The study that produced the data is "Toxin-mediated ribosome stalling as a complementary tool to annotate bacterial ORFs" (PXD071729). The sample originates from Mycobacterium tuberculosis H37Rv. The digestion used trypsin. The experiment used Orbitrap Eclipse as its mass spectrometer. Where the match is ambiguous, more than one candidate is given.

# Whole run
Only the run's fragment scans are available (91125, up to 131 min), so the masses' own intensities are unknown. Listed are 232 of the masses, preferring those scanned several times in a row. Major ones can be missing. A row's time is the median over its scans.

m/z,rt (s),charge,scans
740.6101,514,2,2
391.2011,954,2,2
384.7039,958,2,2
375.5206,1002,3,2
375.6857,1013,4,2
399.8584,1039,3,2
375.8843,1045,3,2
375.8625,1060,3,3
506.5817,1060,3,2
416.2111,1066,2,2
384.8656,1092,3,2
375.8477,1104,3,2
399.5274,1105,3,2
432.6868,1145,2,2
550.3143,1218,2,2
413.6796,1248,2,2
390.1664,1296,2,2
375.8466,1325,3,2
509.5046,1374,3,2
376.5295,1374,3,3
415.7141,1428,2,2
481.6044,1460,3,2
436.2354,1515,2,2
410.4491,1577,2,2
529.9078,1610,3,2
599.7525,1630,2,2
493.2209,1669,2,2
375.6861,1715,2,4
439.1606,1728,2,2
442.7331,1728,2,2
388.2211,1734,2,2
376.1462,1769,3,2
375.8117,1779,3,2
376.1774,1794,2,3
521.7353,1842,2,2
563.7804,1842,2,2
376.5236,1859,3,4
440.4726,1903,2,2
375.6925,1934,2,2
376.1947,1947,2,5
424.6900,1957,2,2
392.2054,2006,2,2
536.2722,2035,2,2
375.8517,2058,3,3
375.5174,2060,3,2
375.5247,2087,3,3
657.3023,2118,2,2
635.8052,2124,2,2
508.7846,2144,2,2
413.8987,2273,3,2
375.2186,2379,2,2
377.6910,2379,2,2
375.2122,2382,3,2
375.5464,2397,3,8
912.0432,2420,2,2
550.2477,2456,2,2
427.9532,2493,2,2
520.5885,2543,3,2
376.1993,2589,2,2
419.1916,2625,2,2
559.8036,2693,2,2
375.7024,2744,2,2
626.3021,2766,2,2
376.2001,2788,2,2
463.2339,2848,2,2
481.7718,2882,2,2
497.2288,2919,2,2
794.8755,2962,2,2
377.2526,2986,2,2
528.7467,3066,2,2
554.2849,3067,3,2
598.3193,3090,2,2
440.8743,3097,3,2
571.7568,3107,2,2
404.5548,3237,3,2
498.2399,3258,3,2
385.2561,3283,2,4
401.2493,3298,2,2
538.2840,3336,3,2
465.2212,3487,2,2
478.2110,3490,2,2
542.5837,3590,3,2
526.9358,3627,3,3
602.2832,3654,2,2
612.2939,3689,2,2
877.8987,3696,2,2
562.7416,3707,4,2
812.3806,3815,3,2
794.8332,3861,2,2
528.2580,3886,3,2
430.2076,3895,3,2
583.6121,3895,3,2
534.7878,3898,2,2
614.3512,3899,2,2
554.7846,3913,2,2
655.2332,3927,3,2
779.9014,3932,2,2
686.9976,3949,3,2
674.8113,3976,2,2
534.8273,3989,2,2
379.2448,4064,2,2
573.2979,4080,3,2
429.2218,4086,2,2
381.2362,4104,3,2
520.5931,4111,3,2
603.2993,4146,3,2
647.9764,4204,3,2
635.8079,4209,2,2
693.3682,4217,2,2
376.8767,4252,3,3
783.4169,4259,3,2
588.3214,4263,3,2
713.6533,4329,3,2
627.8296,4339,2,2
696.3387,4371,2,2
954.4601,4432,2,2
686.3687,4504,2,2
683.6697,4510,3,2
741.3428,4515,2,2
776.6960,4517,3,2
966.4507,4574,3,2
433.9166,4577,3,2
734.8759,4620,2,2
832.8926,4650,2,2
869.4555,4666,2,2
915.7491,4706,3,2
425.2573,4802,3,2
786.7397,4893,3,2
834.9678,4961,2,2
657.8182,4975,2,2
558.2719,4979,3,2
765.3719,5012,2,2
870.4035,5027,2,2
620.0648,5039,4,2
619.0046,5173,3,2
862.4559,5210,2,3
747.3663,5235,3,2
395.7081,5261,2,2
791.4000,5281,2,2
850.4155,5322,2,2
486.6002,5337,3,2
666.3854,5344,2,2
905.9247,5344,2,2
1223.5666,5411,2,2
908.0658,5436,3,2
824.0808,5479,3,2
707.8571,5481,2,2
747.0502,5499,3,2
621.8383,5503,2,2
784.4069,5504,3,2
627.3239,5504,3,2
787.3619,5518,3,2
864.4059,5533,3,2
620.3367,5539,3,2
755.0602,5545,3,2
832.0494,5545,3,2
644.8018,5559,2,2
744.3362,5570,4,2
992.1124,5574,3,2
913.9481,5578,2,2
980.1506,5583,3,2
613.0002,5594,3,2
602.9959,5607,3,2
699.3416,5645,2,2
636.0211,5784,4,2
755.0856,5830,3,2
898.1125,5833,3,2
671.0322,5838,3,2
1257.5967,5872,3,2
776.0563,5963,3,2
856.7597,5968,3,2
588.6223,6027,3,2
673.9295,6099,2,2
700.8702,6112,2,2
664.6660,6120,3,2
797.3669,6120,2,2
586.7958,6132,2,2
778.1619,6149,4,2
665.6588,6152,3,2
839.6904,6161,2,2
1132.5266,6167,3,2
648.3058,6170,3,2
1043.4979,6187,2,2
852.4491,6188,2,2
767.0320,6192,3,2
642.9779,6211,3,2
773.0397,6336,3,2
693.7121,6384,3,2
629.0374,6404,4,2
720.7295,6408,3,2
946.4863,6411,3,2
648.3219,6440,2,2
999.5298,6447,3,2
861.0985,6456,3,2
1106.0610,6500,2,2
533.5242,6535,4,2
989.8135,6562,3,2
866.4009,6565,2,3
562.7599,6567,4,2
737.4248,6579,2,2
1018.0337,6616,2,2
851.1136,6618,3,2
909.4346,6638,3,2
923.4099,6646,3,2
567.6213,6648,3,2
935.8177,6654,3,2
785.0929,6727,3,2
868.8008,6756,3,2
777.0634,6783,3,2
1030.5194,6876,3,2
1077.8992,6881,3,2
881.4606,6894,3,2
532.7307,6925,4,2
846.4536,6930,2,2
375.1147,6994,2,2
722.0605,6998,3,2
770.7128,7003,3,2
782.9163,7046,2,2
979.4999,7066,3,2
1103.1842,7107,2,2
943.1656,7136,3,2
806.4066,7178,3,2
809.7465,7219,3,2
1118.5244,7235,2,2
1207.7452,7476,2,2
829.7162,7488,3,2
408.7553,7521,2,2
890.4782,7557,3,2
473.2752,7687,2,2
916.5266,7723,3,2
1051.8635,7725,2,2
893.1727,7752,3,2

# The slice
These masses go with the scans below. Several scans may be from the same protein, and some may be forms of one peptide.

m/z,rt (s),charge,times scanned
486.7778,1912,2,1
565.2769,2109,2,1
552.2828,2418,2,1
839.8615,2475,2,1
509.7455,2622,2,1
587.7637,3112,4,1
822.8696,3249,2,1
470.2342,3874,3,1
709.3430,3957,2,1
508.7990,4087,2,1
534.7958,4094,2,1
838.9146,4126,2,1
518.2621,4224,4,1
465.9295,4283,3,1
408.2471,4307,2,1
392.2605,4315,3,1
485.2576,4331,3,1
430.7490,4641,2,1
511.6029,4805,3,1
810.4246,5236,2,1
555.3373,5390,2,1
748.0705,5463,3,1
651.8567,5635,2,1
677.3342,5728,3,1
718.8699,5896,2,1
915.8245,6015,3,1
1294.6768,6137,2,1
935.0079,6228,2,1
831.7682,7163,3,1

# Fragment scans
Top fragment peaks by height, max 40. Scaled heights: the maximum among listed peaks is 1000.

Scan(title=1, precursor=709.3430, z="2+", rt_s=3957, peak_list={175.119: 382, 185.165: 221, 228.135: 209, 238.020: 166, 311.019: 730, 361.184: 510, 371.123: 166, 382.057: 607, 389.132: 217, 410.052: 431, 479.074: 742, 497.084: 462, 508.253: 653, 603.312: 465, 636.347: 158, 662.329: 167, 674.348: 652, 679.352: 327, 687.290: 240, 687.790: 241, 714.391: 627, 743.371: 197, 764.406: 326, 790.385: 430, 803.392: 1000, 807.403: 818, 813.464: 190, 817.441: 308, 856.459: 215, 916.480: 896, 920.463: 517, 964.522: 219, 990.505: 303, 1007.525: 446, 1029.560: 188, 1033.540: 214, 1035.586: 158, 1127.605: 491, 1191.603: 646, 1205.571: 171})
Interpreted peaks: 175.119 (y1 +R); 603.312 (y5); 674.348 (y6 +A); 803.392 (y7 +E); 916.480 (y8 +L); 1029.560 (y9 +L); 389.132 (b4); 371.123 (b4-H2O)
Call: DGTDLLEAPTTER
Chance of being right: 99%
From: DNA ligase B (ligB, P9WNV5)

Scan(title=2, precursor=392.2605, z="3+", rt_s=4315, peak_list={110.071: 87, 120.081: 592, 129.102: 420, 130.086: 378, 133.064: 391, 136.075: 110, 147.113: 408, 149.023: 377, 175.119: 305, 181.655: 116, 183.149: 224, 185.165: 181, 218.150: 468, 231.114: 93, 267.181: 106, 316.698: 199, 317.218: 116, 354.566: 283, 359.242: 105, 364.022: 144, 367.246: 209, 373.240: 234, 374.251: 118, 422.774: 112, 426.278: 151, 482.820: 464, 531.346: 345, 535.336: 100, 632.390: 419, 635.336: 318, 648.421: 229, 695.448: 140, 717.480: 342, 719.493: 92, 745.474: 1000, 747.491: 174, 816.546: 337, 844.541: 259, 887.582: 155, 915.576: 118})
Interpreted peaks: 147.113 (y1 +K); 218.150 (y2 +A); 317.218 (y3 +V); 695.448 (y7); 426.278 (y8 2+ +R); 482.820 (y9 2+ +I); 531.346 (y10 2+ +P); 354.566 (y10 3+); 745.474 (b7); 373.240 (b7 2+); 129.102 (y1-H2O); 130.086 (y1-NH3); 183.149 (a2); 717.480 (a7); 367.246 (internal PIR); 632.390 (internal PIRPPA)
Call: LPIRPPALVAK
Chance of being right: 99%
From: Uncharacterized protein Rv0940c (Rv0940c, P9WKP1)

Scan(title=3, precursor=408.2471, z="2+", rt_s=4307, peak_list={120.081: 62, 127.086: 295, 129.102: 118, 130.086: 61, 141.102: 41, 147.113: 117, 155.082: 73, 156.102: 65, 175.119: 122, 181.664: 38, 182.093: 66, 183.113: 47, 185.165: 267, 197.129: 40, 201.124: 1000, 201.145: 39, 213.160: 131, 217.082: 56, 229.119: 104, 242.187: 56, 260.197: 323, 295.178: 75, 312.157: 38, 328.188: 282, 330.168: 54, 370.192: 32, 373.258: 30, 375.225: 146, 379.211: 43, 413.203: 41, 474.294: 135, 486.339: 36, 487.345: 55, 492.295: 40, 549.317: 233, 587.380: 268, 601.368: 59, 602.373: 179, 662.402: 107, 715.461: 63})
Interpreted peaks: 147.113 (y1 +K); 260.197 (y2 +L); 375.225 (y3 +D); 474.294 (y4 +V); 587.380 (y5 +I); 229.119 (b2 +DI); 129.102 (y1-H2O); 130.086 (y1-NH3); 242.187 (y2-H2O); 201.124 (a2)
Call: DIIVDLK
Chance of being right: 98%
From: Fluoroquinolones export ATP-binding protein Rv2688c (Rv2688c, P9WQL7) (or a close relative)
Probable second peptide in the scan: VLDLVVR, 2+, precursor 407.26. Ions: 175.119 (y1); 213.160 (b2); 328.188 (b3); 373.258 (y3); 486.339 (y4); 601.368 (y5)

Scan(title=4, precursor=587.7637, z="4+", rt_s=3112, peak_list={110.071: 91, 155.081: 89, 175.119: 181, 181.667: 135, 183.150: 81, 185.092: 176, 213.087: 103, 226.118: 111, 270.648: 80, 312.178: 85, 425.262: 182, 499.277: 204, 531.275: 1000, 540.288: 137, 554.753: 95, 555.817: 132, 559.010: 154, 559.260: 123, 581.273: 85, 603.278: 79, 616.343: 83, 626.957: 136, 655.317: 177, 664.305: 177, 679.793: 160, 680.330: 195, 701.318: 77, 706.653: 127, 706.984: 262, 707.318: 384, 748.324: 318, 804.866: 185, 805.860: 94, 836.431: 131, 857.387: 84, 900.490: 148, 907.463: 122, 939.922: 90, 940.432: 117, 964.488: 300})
Interpreted peaks: 175.119 (y1 +R); 312.178 (y2 +H); 425.262 (y3 +L); 540.288 (y4 +D); 270.648 (y4 2+); 655.317 (y5 +D); 857.387 (y7 +AM); 679.793 (y11 2+); 748.324 (y12 2+ +H); 804.866 (y13 2+ +L); 603.278 (y15 3+ +AQ); 939.922 (y16 2+ +A); 626.957 (y16 3+); 559.010 (y19 4+ +PQE); 213.087 (b2 +DP); 185.092 (a2); 110.071 (imm. H); 559.260 (y19 4+ iso1); 940.432 (y16 2+ iso1)
Call: DPQEAAQLHDRDDAMDDLHR
Chance of being right: 99%
From: Phosphate-specific transport system accessory protein PhoU homolog 1 (phoU1, P9WI97)

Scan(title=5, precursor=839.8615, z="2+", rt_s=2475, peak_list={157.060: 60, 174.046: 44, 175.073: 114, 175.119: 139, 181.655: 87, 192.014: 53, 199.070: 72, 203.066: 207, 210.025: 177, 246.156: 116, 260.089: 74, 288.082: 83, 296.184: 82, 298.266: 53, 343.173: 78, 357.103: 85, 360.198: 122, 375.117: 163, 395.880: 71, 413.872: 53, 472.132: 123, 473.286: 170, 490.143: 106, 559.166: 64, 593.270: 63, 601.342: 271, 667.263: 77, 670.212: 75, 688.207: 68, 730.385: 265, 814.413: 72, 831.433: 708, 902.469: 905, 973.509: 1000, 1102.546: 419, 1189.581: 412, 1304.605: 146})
Interpreted peaks: 175.119 (y1 +R); 246.156 (y2 +A); 360.198 (y3 +N); 473.286 (y4 +L); 601.342 (y5 +Q); 730.385 (y6 +E); 831.433 (y7 +T); 902.469 (y8 +A); 973.509 (y9 +A); 1102.546 (y10 +E); 1189.581 (y11 +S); 1304.605 (y12 +D); 203.066 (b2 +SD); 260.089 (b3 +G); 375.117 (b4 +D); 490.143 (b5 +D); 343.173 (y3-NH3); 814.413 (y7-NH3); 357.103 (b4-H2O); 472.132 (b5-H2O); 559.166 (b6-H2O); 688.207 (b7-H2O); 175.073 (a2); 288.082 (internal DGD)
Call: SDGDDSEAATEQLNAR
Chance of being right: 99%
From: Trehalose monomycolate exporter MmpL3 (mmpL3, P9WJV5)

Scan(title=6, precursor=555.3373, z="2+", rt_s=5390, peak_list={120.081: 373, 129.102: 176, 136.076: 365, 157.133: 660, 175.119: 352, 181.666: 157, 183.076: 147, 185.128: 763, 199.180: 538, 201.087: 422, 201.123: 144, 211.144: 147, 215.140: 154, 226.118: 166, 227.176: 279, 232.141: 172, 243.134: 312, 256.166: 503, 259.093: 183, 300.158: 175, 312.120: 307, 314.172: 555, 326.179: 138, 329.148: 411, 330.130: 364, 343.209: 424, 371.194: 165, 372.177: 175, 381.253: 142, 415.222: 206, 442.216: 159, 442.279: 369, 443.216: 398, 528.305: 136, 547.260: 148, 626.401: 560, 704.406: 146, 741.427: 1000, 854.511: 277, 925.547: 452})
Interpreted peaks: 175.119 (y1 +R); 343.209 (y3 +PA); 442.279 (y4 +V); 626.401 (y6 +AL); 741.427 (y7 +D); 854.511 (y8 +L); 925.547 (y9 +A); 185.128 (b2 +LA); 256.166 (b3 +A); 326.179 (y3-NH3); 157.133 (a2); 300.158 (internal ALD); 371.194 (internal AALD); 381.253 (internal ALVP)
Call: LAALDALVPAR
Chance of being right: 99%
From: DNA ligase B (ligB, P9WNV5)

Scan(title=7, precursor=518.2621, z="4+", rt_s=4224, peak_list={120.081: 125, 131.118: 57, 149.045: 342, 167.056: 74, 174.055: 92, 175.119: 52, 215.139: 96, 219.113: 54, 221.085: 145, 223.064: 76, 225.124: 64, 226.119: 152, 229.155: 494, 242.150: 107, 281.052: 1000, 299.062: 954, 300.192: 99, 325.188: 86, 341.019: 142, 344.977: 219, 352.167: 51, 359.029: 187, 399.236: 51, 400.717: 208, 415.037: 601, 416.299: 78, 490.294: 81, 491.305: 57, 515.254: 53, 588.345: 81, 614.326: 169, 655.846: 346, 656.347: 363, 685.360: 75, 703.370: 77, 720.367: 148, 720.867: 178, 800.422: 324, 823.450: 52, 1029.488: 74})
Interpreted peaks: none made
Call: none found

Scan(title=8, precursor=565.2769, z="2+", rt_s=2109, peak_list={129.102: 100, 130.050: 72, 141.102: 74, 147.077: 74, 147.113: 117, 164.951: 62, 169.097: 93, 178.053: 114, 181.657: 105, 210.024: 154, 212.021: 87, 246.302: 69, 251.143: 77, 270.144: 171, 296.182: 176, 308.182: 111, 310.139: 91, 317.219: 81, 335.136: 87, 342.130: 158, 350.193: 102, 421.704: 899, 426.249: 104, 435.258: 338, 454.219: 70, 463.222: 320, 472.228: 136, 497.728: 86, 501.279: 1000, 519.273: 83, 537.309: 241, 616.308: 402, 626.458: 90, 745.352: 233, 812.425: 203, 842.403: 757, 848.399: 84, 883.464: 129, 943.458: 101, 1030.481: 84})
Interpreted peaks: 501.279 (y5); 251.143 (y5 2+); 616.308 (y6 +D); 745.352 (y7 +E); 842.403 (y8 +P); 421.704 (y8 2+); 943.458 (y9 +T); 472.228 (y9 2+); 1030.481 (y10 +S); 463.222 (y9-H2O 2+); 169.097 (b2-H2O); 270.144 (b3-H2O); 342.130 (internal PED)
Call: VSTPEDPASAR
Chance of being right: 99%
From: Probable transmembrane alkane 1-monooxygenase AlkB (Alkane 1-hydroxylase) (Lauric acid omega-hydroxylase) (Omega-hydroxylase) (Fatty acid omega-hydroxylase) (Alkane hydroxylase-rubredoxin) (alkB, O05895)

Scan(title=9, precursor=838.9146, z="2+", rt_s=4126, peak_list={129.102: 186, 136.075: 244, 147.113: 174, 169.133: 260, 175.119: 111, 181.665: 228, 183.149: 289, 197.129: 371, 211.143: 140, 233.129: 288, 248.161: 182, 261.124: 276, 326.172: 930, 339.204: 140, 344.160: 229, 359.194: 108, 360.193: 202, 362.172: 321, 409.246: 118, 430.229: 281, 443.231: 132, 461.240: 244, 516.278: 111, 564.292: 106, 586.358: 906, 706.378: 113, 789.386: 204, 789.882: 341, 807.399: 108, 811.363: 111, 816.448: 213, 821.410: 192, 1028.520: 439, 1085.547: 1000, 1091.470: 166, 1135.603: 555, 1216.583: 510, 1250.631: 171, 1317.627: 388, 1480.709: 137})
Interpreted peaks: 147.113 (y1 +K); 248.161 (y2 +T); 586.358 (y5 +PLQ); 816.448 (y7 +TE); 1028.520 (y9 +PD); 1085.547 (y10 +G); 1216.583 (y11 +M); 1317.627 (y12 +T); 1480.709 (y13 +Y); 789.386 (y14 2+ +P); 197.129 (b2 +VP); 360.193 (b3 +Y); 461.240 (b4 +T); 1091.470 (b10); 129.102 (y1-H2O); 359.194 (y3-NH3); 443.231 (b4-H2O); 169.133 (a2); 183.149 (internal PL-CO); 211.143 (internal PL); 233.129 (internal PY-CO); 261.124 (internal PY); 339.204 (internal PLQ); 344.160 (internal PYT-H2O); 362.172 (internal PYT); 136.075 (imm. Y); 789.882 (y14 2+ iso1)
Call: VPYTMGPDTEPLQTK
Chance of being right: 99%
From: Uncharacterized protein Rv0940c (Rv0940c, P9WKP1)

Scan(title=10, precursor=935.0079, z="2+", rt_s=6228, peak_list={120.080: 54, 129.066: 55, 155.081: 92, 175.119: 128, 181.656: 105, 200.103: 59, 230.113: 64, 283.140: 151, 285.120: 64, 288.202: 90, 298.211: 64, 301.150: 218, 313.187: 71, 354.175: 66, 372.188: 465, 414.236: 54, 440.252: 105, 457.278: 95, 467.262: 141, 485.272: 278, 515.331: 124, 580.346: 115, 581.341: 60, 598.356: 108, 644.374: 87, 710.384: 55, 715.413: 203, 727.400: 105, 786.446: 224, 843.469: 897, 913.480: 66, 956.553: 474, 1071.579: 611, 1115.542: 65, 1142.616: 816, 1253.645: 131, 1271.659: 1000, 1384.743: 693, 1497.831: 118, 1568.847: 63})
Interpreted peaks: 175.119 (y1 +R); 288.202 (y2 +I); 515.331 (y4 +QV); 644.374 (y5 +E); 715.413 (y6 +A); 786.446 (y7 +A); 843.469 (y8 +G); 956.553 (y9 +I); 1071.579 (y10 +D); 1142.616 (y11 +A); 1271.659 (y12 +E); 1384.743 (y13 +L); 1497.831 (y14 +L); 301.150 (b3 +ATQ); 372.188 (b4 +A); 485.272 (b5 +L); 598.356 (b6 +L); 727.400 (b7 +E); 1253.645 (y12-H2O); 155.081 (b2-H2O); 283.140 (b3-H2O); 354.175 (b4-H2O); 467.262 (b5-H2O); 580.346 (b6-H2O); 457.278 (a5); 129.066 (internal GA); 200.103 (internal QA); 230.113 (internal TQ); 298.211 (internal ALL); 313.187 (internal QAL); 414.236 (internal TQAL)
Call: ATQALLEADIGAAEQVIR
Chance of being right: 99%
From: Phosphate-specific transport system accessory protein PhoU homolog 1 (phoU1, P9WI97)

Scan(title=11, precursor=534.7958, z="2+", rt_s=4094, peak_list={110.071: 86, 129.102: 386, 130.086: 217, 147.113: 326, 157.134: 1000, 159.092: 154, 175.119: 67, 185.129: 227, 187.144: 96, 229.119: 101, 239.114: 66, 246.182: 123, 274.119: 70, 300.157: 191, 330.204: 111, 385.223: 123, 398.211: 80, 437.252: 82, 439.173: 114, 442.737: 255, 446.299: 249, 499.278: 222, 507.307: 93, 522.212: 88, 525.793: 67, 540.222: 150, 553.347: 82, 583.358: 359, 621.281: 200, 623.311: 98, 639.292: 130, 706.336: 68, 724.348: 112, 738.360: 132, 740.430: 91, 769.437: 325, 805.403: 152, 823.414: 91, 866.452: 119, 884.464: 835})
Interpreted peaks: 147.113 (y1 +K); 246.182 (y2 +V); 446.299 (y4 +TV); 583.358 (y5 +H); 769.437 (y6 +W); 385.223 (y6 2+); 884.464 (y7 +D); 442.737 (y7 2+); 499.278 (y8 2+ +L); 185.129 (b2 +AL); 300.157 (b3 +D); 724.348 (b6 +WHT); 823.414 (b7 +V); 129.102 (y1-H2O); 130.086 (y1-NH3); 866.452 (y7-H2O); 706.336 (b6-H2O); 805.403 (b7-H2O); 157.134 (a2); 525.793 (precursor-H2O 2+); 229.119 (internal LD); 239.114 (internal HT); 437.252 (internal HTVV); 439.173 (internal DWH); 540.222 (internal DWHT); 110.071 (imm. H); 159.092 (imm. W)
Call: ALDWHTVVK
Chance of being right: 99%
From: Fumarate hydratase class II (fumC, P9WN93)

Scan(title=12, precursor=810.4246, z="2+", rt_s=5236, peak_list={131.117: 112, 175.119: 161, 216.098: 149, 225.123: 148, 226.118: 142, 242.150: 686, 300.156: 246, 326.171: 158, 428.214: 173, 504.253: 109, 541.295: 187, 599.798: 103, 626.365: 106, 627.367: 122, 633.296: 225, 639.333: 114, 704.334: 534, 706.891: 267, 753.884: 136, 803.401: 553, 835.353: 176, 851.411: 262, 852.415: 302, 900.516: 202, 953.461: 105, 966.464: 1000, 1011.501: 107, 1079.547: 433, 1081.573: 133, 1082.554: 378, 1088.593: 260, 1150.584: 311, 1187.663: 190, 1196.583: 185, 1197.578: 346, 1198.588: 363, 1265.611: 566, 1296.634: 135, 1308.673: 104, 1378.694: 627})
Interpreted peaks: 175.119 (y1 +R); 504.253 (y4 +NSQ); 633.296 (y5 +E); 704.334 (y6 +A); 803.401 (y7 +V); 966.464 (y8 +Y); 1079.547 (y9 +L); 1150.584 (y10 +A); 1265.611 (y11 +D); 1378.694 (y12 +I); 753.884 (y13 2+ +Q); 242.150 (b2 +IQ); 541.295 (b5 +IDA); 225.123 (b2-NH3); 216.098 (internal SQ); 300.156 (internal IDA); 428.214 (internal QIDA)
Call: IQIDALYVAENSQR
Chance of being right: 99%
From: Probable N-acetyltransferase Rv2775 (Rv2775, O33317)

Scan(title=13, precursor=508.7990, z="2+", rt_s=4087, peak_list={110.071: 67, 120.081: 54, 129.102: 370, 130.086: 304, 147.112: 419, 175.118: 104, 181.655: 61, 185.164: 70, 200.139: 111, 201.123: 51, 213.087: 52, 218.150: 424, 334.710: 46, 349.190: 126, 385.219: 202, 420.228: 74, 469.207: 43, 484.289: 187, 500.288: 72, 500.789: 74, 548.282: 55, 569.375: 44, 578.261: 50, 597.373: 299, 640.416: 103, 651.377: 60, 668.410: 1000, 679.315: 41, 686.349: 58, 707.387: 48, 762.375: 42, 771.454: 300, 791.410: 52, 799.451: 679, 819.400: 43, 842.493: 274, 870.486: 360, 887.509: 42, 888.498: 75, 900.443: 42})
Interpreted peaks: 147.112 (y1 +K); 218.150 (y2 +A); 349.190 (y3 +M); 420.228 (y4 +A); 385.219 (b3 +RLD); 484.289 (b4 +V); 597.373 (b5 +L); 668.410 (b6 +A); 334.710 (b6 2+); 799.451 (b7 +M); 870.486 (b8 +A); 129.102 (y1-H2O); 130.086 (y1-NH3); 200.139 (y2-H2O); 201.123 (y2-NH3); 651.377 (b6-NH3); 569.375 (a5); 640.416 (a6); 771.454 (a7); 842.493 (a8); 500.288 (precursor-NH3 2+); 500.789 (precursor-NH3 2+ iso1)
Call: RLDVLAMAK
Chance of being right: 99%
From: Fumarate hydratase class II (fumC, P9WN93)

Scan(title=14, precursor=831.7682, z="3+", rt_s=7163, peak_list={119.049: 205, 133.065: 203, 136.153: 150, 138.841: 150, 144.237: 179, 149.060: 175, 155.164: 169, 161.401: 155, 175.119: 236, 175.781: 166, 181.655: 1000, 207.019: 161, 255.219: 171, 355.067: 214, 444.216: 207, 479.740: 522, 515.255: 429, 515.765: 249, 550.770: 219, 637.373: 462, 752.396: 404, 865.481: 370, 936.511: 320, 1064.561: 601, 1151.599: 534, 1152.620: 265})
Interpreted peaks: 175.119 (y1 +R); 637.373 (y5); 752.396 (y6 +D); 865.481 (y7 +L); 936.511 (y8 +A); 1064.561 (y10 +GA); 1151.599 (y11 +S)
Call: AAM(ox)LGGDLAAAAAAGLSGAALDTFTLR selected as M+1
Chance of being right: 90%
From: DNA ligase B (ligB, P9WNV5)

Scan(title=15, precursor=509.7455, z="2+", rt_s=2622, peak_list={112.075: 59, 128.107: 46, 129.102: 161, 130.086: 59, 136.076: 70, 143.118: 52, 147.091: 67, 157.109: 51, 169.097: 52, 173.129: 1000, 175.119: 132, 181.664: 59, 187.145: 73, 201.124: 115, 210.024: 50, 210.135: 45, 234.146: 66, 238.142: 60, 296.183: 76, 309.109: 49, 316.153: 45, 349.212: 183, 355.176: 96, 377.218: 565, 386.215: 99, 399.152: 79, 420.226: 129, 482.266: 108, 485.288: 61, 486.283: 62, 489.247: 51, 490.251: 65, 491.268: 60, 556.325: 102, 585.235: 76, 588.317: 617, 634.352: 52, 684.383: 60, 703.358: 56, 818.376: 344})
Interpreted peaks: 234.146 (y2 +SK); 420.226 (y3 +W); 491.268 (y4 +A); 588.317 (y5 +P); 703.358 (y6 +D); 818.376 (y7 +D); 201.124 (b2 +TV); 316.153 (b3 +D); 129.102 (y1-H2O); 130.086 (y1-NH3); 173.129 (a2); 169.097 (internal PA); 355.176 (internal PAW); 399.152 (internal DDPA)
Call: TVDDPAWSK
Chance of being right: 99%
From: Trehalose monomycolate exporter MmpL3 (mmpL3, P9WJV5)

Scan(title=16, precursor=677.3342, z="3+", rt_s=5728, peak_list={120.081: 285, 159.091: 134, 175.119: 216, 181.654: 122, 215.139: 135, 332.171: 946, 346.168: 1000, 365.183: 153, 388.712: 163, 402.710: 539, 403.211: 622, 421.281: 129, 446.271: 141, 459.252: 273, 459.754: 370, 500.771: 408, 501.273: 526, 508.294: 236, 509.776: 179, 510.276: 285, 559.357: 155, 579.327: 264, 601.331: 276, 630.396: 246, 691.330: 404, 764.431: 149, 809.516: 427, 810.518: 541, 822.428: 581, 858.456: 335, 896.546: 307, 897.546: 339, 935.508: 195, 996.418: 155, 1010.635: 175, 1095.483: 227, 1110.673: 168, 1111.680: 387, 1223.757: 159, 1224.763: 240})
Interpreted peaks: 175.119 (y1 +R); 508.294 (y4 +GYL); 579.327 (y5 +A); 822.428 (y7 +GW); 935.508 (y8 +L); 996.418 (b8); 1095.483 (b9 +V); 120.081 (imm. F); 159.091 (imm. W)
Call: FQQDHPDQVLGWAGYLR
Chance of being right: 90%
From: Trehalose monomycolate exporter MmpL3 (mmpL3, P9WJV5)
Probable second peptide in the scan: GRENPHILTLSPPILLEK, 3+, precursor 676.39. Ions: 691.330 (b6); 809.516 (y7); 896.546 (y8); 1110.673 (y10); 1223.757 (y11)

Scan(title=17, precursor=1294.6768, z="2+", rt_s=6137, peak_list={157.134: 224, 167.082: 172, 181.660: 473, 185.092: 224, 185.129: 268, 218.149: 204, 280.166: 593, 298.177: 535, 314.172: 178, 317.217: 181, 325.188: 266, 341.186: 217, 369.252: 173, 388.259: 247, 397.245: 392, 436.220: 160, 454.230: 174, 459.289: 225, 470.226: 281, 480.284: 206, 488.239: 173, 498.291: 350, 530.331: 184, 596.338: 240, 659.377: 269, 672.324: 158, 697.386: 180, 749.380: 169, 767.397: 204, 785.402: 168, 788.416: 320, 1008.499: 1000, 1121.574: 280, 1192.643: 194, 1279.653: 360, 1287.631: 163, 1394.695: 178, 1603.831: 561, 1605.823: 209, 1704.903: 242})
Interpreted peaks: 218.149 (y2 +AK); 317.217 (y3 +V); 388.259 (y4 +A); 459.289 (y5 +A); 530.331 (y6 +A); 659.377 (y7 +E); 788.416 (y8 +E); 1008.499 (y10 +GY); 1121.574 (y11 +I); 1192.643 (y12 +A); 1279.653 (y13 +S); 1603.831 (y16 +PLN); 1704.903 (y17 +T); 185.129 (b2 +LA); 314.172 (b3 +E); 488.239 (b5 +SS); 672.324 (b7 +PS); 785.402 (b8 +I); 470.226 (b5-H2O); 767.397 (b8-H2O); 157.134 (a2); 167.082 (internal SP-H2O); 185.092 (internal SP); 280.166 (internal PSI-H2O); 298.177 (internal PSI); 325.188 (internal PLN); 397.245 (internal PSIV); 498.291 (internal PSIVT); 596.338 (internal PLNSAI)
Call: LAESSPSIVTPLNSAIGYEEAAAVAK
Chance of being right: 99%
From: Fumarate hydratase class II (fumC, P9WN93)

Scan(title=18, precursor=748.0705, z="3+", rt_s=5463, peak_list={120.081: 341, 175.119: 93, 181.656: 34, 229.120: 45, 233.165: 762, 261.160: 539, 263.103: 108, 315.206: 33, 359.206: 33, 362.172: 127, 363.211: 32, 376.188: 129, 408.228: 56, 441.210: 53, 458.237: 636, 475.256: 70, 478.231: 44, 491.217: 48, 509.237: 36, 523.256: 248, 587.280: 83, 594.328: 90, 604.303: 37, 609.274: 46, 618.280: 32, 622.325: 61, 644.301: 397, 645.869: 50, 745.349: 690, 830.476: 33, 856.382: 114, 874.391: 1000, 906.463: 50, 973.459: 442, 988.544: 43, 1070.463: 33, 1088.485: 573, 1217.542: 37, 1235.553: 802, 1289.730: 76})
Interpreted peaks: 175.119 (y1 +R); 1289.730 (y13); 988.544 (y20-H2O 2+)
Call: M(ox)TPAPTQPIPILVGGHADAALR
Chance of being right: 60%
From: Uncharacterized protein Rv0940c (Rv0940c, P9WKP1), if the peptide is right
Probable second peptide in the scan: FLFDVETGEPGER, 2+, precursor 748.36. Ions: 261.160 (b2); 408.228 (b3); 458.237 (y4); 523.256 (b4); 587.280 (y5); 622.325 (b5); 644.301 (y6); 745.349 (y7); 874.391 (y8); 973.459 (y9); 1088.485 (y10); 1235.553 (y11)

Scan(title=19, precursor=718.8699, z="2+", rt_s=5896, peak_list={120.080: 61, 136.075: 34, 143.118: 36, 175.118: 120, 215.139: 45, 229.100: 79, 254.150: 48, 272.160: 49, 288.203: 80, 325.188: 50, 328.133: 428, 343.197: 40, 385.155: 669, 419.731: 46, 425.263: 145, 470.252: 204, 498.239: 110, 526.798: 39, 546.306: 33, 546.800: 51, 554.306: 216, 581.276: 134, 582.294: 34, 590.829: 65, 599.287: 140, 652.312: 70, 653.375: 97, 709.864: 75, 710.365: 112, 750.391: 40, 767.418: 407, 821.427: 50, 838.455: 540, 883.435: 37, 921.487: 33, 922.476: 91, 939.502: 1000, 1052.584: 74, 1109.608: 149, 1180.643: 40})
Interpreted peaks: 175.118 (y1 +R); 288.203 (y2 +L); 425.263 (y3 +H); 554.306 (y4 +E); 653.375 (y5 +V); 767.418 (y6 +N); 838.455 (y7 +A); 419.731 (y7 2+); 939.502 (y8 +T); 470.252 (y8 2+); 1052.584 (y9 +L); 526.798 (y9 2+); 1109.608 (y10 +G); 1180.643 (y11 +A); 590.829 (y11 2+); 328.133 (b3 +C(pyrocam)IA); 385.155 (b4 +G); 498.239 (b5 +L); 599.287 (b6 +T); 883.435 (b9 +ANV); 750.391 (y6-NH3); 821.427 (y7-NH3); 921.487 (y8-H2O); 922.476 (y8-NH3); 546.306 (y10-H2O 2+); 581.276 (b6-H2O); 652.312 (b7-H2O); 229.100 (a2); 709.864 (precursor-H2O 2+); 215.139 (internal LT); 254.150 (internal GLT-H2O); 272.160 (internal GLT); 343.197 (internal AGLT); 710.365 (precursor-H2O 2+ iso1)
Call: C(pyrocam)IAGLTANVEHLR
Chance of being right: 75%
From: Fumarate hydratase class II (fumC, P9WN93), if the peptide is right

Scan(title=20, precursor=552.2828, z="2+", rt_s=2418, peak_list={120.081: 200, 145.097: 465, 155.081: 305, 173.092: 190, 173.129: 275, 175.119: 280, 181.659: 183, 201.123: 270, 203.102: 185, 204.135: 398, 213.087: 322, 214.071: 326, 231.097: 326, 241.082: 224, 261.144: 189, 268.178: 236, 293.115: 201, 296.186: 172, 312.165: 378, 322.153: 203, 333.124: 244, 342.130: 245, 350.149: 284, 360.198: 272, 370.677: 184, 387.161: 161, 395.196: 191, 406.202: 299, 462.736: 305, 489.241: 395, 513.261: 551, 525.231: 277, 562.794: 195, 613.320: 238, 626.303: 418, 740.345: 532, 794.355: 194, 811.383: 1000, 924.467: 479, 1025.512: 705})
Interpreted peaks: none made
Call: unassigned
Some peaks fit a peptide that may have been co-isolated: ATEETVTLANHEANR, 3+, precursor 552.61. Ions: 173.092 (b2); 175.119 (y1); 360.198 (y3); 489.241 (y4); 626.303 (y5); 740.345 (y6); 811.383 (y7); 924.467 (y8); 1025.512 (y9)

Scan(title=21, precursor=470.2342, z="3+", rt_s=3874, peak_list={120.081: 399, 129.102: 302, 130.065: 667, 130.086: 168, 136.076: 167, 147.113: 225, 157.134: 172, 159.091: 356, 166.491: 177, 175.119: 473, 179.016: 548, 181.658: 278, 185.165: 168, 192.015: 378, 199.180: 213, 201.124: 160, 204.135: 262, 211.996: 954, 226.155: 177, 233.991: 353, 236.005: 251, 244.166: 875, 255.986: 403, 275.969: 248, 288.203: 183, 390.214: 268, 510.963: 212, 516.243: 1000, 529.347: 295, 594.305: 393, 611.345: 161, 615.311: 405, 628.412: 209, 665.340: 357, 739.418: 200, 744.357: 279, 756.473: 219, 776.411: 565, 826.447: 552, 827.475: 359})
Interpreted peaks: 147.113 (y1 +K); 204.135 (y2 +G); 390.214 (y3 +W); 594.305 (y5 +GF); 665.340 (y6 +A); 516.243 (b4); 615.311 (b5 +V); 744.357 (b6 +E); 129.102 (y1-H2O); 130.086 (y1-NH3); 120.081 (imm. F); 159.091 (imm. W)
Call: TREEVEAGFWGK
Chance of being right: 99%
From: Trehalose monomycolate exporter MmpL3 (mmpL3, P9WJV5)

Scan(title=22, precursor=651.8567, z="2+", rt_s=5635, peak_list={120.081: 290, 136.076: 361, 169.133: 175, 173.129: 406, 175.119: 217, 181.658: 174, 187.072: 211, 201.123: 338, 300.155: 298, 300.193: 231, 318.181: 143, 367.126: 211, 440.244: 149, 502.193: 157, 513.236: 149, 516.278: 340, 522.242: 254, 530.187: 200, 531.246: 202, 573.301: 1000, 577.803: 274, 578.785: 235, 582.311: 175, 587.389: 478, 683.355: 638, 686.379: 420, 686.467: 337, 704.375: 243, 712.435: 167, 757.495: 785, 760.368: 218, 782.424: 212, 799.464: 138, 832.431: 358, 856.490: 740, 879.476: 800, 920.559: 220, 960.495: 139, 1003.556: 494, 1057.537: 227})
Interpreted peaks: 516.278 (y6); 573.301 (y7 +G); 686.379 (y8 +L); 799.464 (y9 +L); 856.490 (y10 +G); 1003.556 (y11 +F); 187.072 (b2 +GE); 300.155 (b3 +I); 318.181 (internal IFG); 120.081 (imm. F)
Call: GEIFGLLGPSGAGK
Chance of being right: 99%
From: Fluoroquinolones export ATP-binding protein Rv2688c (Rv2688c, P9WQL7) (or a close relative)
Probable second peptide in the scan: SLVVSSEEDEPVTMYLR, 3+, precursor 651.99. Ions: 175.119 (y1); 201.123 (b2); 300.193 (b3); 582.311 (y4); 683.355 (y5); 782.424 (y6); 879.476 (y7)

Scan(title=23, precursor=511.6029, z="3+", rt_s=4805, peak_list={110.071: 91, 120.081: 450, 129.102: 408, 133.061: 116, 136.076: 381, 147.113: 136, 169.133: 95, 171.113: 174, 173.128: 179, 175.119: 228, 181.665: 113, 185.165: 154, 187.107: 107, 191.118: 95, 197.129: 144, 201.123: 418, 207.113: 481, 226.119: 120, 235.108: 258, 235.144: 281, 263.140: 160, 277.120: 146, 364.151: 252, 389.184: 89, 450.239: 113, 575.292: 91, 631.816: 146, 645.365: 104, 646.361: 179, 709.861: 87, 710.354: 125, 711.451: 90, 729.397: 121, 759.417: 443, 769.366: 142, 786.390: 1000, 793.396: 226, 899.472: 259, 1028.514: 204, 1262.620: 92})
Interpreted peaks: 147.113 (y1 +K); 575.292 (y4 +HYQ); 786.390 (y6 +PN); 899.472 (y7 +L); 450.239 (y7 2+); 1028.514 (y8 +E); 1262.620 (y10 +SF); 631.816 (y10 2+); 709.861 (y12 2+ +GV); 171.113 (b2 +IG); 129.102 (y1-H2O); 769.366 (y6-NH3); 364.151 (internal SFE); 110.071 (imm. H); 120.081 (imm. F); 136.076 (imm. Y)
Call: IGVSFELPNHYQK selected as M+1
Chance of being right: 99%
From: Fluoroquinolones export ATP-binding protein Rv2688c (Rv2688c, P9WQL7) (or a close relative)

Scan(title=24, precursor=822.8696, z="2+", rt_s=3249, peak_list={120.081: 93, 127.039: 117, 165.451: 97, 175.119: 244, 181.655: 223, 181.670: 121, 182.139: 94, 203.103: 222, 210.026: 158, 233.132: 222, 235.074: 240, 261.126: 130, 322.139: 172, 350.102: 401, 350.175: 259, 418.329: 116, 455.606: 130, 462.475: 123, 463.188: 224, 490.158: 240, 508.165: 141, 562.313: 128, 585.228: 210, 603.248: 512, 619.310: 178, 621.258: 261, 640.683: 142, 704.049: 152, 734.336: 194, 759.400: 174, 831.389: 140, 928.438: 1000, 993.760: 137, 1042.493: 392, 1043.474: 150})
Interpreted peaks: 175.119 (y1 +R); 619.310 (y5); 734.336 (y6 +D); 831.389 (y7 +P); 928.438 (y8 +P); 1042.493 (y9 +N); 585.228 (b6-NH3); 120.081 (imm. F)
Call: FGPDGQNPPDEVTDR selected as M+1
Chance of being right: 90%
From: Probable transmembrane alkane 1-monooxygenase AlkB (Alkane 1-hydroxylase) (Lauric acid omega-hydroxylase) (Omega-hydroxylase) (Fatty acid omega-hydroxylase) (Alkane hydroxylase-rubredoxin) (alkB, O05895)

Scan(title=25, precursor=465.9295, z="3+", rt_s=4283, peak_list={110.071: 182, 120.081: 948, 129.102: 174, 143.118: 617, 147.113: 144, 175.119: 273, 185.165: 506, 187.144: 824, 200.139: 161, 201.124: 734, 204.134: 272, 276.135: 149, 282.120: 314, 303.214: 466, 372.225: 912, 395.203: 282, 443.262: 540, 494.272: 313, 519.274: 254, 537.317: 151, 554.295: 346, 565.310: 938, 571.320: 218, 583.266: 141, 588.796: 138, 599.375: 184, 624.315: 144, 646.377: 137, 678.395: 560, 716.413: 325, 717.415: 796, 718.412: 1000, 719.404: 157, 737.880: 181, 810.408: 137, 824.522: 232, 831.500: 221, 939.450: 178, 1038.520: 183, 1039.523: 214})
Interpreted peaks: 147.113 (y1 +K); 204.134 (y2 +G); 372.225 (y4 +PA); 443.262 (y5 +A); 571.320 (y6 +Q); 282.120 (b3 +SGH); 395.203 (b4 +I); 494.272 (b5 +V); 565.310 (b6 +A); 678.395 (b7 +I); 129.102 (y1-H2O); 554.295 (y6-NH3); 537.317 (a6); 276.135 (internal FQ); 110.071 (imm. H); 120.081 (imm. F)
Call: SGHIVAIFQAPAGK
Chance of being right: 99%
From: Trehalose monomycolate exporter MmpL3 (mmpL3, P9WJV5)

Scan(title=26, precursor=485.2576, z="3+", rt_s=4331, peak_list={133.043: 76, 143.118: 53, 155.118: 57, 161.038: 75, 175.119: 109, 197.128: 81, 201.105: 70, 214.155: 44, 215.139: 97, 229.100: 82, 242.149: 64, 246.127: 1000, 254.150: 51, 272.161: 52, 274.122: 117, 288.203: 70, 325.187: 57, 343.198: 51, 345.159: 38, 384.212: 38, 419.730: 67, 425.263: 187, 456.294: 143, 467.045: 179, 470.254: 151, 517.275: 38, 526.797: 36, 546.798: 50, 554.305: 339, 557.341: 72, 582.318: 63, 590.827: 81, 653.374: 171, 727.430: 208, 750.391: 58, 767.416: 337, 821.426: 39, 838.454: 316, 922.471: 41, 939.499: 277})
Interpreted peaks: 175.119 (y1 +R); 288.203 (y2 +L); 425.263 (y3 +H); 554.305 (y4 +E); 653.374 (y5 +V); 767.416 (y6 +N); 384.212 (y6 2+); 838.454 (y7 +A); 419.730 (y7 2+); 939.499 (y8 +T); 470.254 (y8 2+); 526.797 (y9 2+ +L); 590.827 (y11 2+ +AG); 274.122 (b2 +C(cam)I); 345.159 (b3 +A); 750.391 (y6-NH3); 821.426 (y7-NH3); 922.471 (y8-NH3); 546.798 (y10-NH3 2+); 582.318 (y11-NH3 2+); 133.043 (a1); 246.127 (a2); 197.128 (internal LT-H2O); 215.139 (internal LT); 242.149 (internal IAG); 254.150 (internal GLT-H2O); 272.161 (internal GLT); 343.198 (internal AGLT)
Call: C(cam)IAGLTANVEHLR
Chance of being right: 99%
From: Fumarate hydratase class II (fumC, P9WN93)

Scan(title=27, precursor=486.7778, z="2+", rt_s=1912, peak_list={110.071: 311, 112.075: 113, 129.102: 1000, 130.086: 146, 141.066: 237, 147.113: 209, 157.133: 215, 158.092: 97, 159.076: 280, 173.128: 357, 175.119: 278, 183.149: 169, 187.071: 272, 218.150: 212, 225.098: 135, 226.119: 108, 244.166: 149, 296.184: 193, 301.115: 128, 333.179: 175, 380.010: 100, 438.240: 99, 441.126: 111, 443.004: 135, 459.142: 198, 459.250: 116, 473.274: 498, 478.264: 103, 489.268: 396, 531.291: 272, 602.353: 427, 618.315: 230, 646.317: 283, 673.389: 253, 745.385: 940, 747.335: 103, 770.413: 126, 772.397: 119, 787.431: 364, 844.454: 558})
Interpreted peaks: 175.119 (y1 +R); 531.291 (y4 +ELN); 646.317 (y5 +D); 745.385 (y6 +V); 844.454 (y7 +V); 158.092 (y1-NH3); 478.264 (precursor-NH3 2+)
Call: KVVDELNR
Chance of being right: 99%
From: Trehalose monomycolate exporter MmpL3 (mmpL3, P9WJV5)

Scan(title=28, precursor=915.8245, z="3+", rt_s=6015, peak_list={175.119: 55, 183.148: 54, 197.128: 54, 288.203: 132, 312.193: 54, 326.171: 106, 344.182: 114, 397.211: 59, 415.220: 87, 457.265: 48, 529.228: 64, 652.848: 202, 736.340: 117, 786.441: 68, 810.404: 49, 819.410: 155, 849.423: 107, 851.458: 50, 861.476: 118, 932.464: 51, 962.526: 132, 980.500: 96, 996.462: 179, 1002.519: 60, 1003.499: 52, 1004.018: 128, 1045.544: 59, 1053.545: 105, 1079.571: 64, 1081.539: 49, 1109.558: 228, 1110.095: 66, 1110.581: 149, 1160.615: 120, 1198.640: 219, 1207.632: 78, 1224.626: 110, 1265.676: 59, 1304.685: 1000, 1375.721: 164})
Interpreted peaks: 175.119 (y1 +R); 288.203 (y2 +I); 786.441 (y7); 1002.519 (y9 +TD); 1198.640 (y11 +PV); 1004.018 (y18 2+); 1053.545 (y19 2+ +V); 1110.095 (y20 2+ +L); 1160.615 (y21 2+ +T); 1265.676 (y23 2+ +PL); 980.500 (b18 2+); 312.193 (internal PLT)
Call: TNPLTLVIQTSNHQPVTDAQIADIR
Chance of being right: 90%
From: Trehalose monomycolate exporter MmpL3 (mmpL3, P9WJV5)
Probable second peptide in the scan: LTEIAPGAVETEFSLVR, 2+, precursor 916.49. Ions: 344.182 (b3); 457.265 (b4); 851.458 (y7); 1079.571 (y9); 1207.632 (y11); 1304.685 (y12); 1375.721 (y13)

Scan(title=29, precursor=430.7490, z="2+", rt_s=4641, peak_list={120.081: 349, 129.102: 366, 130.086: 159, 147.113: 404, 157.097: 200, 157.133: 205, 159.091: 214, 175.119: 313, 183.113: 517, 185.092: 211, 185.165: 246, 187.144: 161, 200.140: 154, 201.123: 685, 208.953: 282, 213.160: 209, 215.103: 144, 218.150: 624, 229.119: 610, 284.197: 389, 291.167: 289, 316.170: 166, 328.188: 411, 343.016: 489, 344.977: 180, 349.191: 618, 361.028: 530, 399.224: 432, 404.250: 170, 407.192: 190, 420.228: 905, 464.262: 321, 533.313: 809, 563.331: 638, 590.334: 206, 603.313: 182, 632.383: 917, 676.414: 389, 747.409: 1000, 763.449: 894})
Against scan 13, the neutral mass is about 156.10 Da lighter. Shared peaks include that scan's y1, y2, y3 and y4. Shifted by that mass: scan 13's b3 to 229.119 (b2 here), b4 to 328.188 (b3 here).
Interpreted peaks: 147.113 (y1 +K); 218.150 (y2 +A); 349.191 (y3 +M); 420.228 (y4 +A); 533.313 (y5 +L); 632.383 (y6 +V); 747.409 (y7 +D); 229.119 (b2 +LD); 328.188 (b3 +V); 129.102 (y1-H2O); 130.086 (y1-NH3); 200.140 (y2-H2O); 201.123 (a2); 185.165 (internal VL-CO); 213.160 (internal VL); 215.103 (internal DV); 284.197 (internal VLA); 316.170 (internal LAM); 399.224 (internal DVLA)
Call: LDVLAMAK
Chance of being right: 99%
From: Fumarate hydratase class II (fumC, P9WN93)
Probable second peptide in the scan: KYDPVVWLGSK, 3+, precursor 431.24. Ions: 291.167 (y3); 404.250 (y4); 407.192 (b3); 590.334 (y5); 603.313 (b5)

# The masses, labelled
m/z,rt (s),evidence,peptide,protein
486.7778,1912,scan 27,KVVDELNR,mmpL3
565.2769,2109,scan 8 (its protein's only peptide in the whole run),VSTPEDPASAR,alkB (rests on one peptide)
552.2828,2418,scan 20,not assigned,-
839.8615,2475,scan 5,SDGDDSEAATEQLNAR,mmpL3
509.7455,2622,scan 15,TVDDPAWSK,mmpL3
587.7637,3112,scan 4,DPQEAAQLHDRDDAMDDLHR,phoU1
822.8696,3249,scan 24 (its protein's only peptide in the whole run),FGPDGQNPPDEVTDR selected as M+1,alkB (rests on one peptide)
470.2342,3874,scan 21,TREEVEAGFWGK,mmpL3
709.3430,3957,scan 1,DGTDLLEAPTTER,ligB
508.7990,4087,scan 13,RLDVLAMAK,fumC
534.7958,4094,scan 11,ALDWHTVVK,fumC
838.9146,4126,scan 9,VPYTMGPDTEPLQTK,Rv0940c
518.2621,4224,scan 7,not assigned,-
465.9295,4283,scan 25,SGHIVAIFQAPAGK,mmpL3
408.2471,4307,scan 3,DIIVDLK,Rv2688c (or a close relative)
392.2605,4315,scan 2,LPIRPPALVAK,Rv0940c
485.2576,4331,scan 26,C(cam)IAGLTANVEHLR,fumC
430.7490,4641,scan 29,LDVLAMAK,fumC
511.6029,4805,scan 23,IGVSFELPNHYQK selected as M+1,Rv2688c (or a close relative)
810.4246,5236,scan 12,IQIDALYVAENSQR,Rv2775
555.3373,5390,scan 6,LAALDALVPAR,ligB
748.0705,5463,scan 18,M(ox)TPAPTQPIPILVGGHADAALR (uncertain),"Rv0940c, if the peptide is right"
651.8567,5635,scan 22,GEIFGLLGPSGAGK,Rv2688c (or a close relative)
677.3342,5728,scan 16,FQQDHPDQVLGWAGYLR,mmpL3
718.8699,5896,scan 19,C(pyrocam)IAGLTANVEHLR (uncertain),"fumC, if the peptide is right"
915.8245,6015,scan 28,TNPLTLVIQTSNHQPVTDAQIADIR,mmpL3
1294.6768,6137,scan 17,LAESSPSIVTPLNSAIGYEEAAAVAK,fumC
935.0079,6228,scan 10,ATQALLEADIGAAEQVIR,phoU1
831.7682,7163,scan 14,AAM(ox)LGGDLAAAAAAGLSGAALDTFTLR selected as M+1,ligB

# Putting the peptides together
- Scans 1, 6 and 14: 3 peptides of DNA ligase B (ligB, P9WNV5). These scans cover residues 153-179 and 306-329 of its 507 residues.
- Scans 2 and 9: 2 peptides of Uncharacterized protein Rv0940c (Rv0940c, P9WKP1). These scans cover residues 88-98 and 259-273 of its 288 residues. Scan 18 may belong here too.
- Scans 3, 22 and 23: 3 peptides of Fluoroquinolones export ATP-binding protein Rv2688c (Rv2688c, P9WQL7). These scans cover residues 45-58, 94-106 and 187-193 of its 301 residues. Each could also come from a close relative.
- Scans 4 and 10: 2 peptides of Phosphate-specific transport system accessory protein PhoU homolog 1 (phoU1, P9WI97). These scans cover residues 30-47 and 143-162 of its 221 residues.
- Scans 5, 15, 16, 21, 25, 27 and 28: 7 peptides of Trehalose monomycolate exporter MmpL3 (mmpL3, P9WJV5). These scans cover residues 66-113, 376-387, 449-473 and 901-916 of its 944 residues.
- Scans 8 and 24: 2 peptides of Probable transmembrane alkane 1-monooxygenase AlkB (Alkane 1-hydroxylase) (Lauric acid omega-hydroxylase) (Omega-hydroxylase) (Fatty acid omega-hydroxylase) (Alkane hydroxylase-rubredoxin) (alkB, O05895). These scans cover residues 80-94 and 199-209 of its 416 residues.
- Scans 11, 13, 17, 26 and 29: 5 peptides of Fumarate hydratase class II (fumC, P9WN93). These scans cover residues 174-182, 387-399, 401-426 and 457-465 of its 474 residues. Scan 19 may belong here too.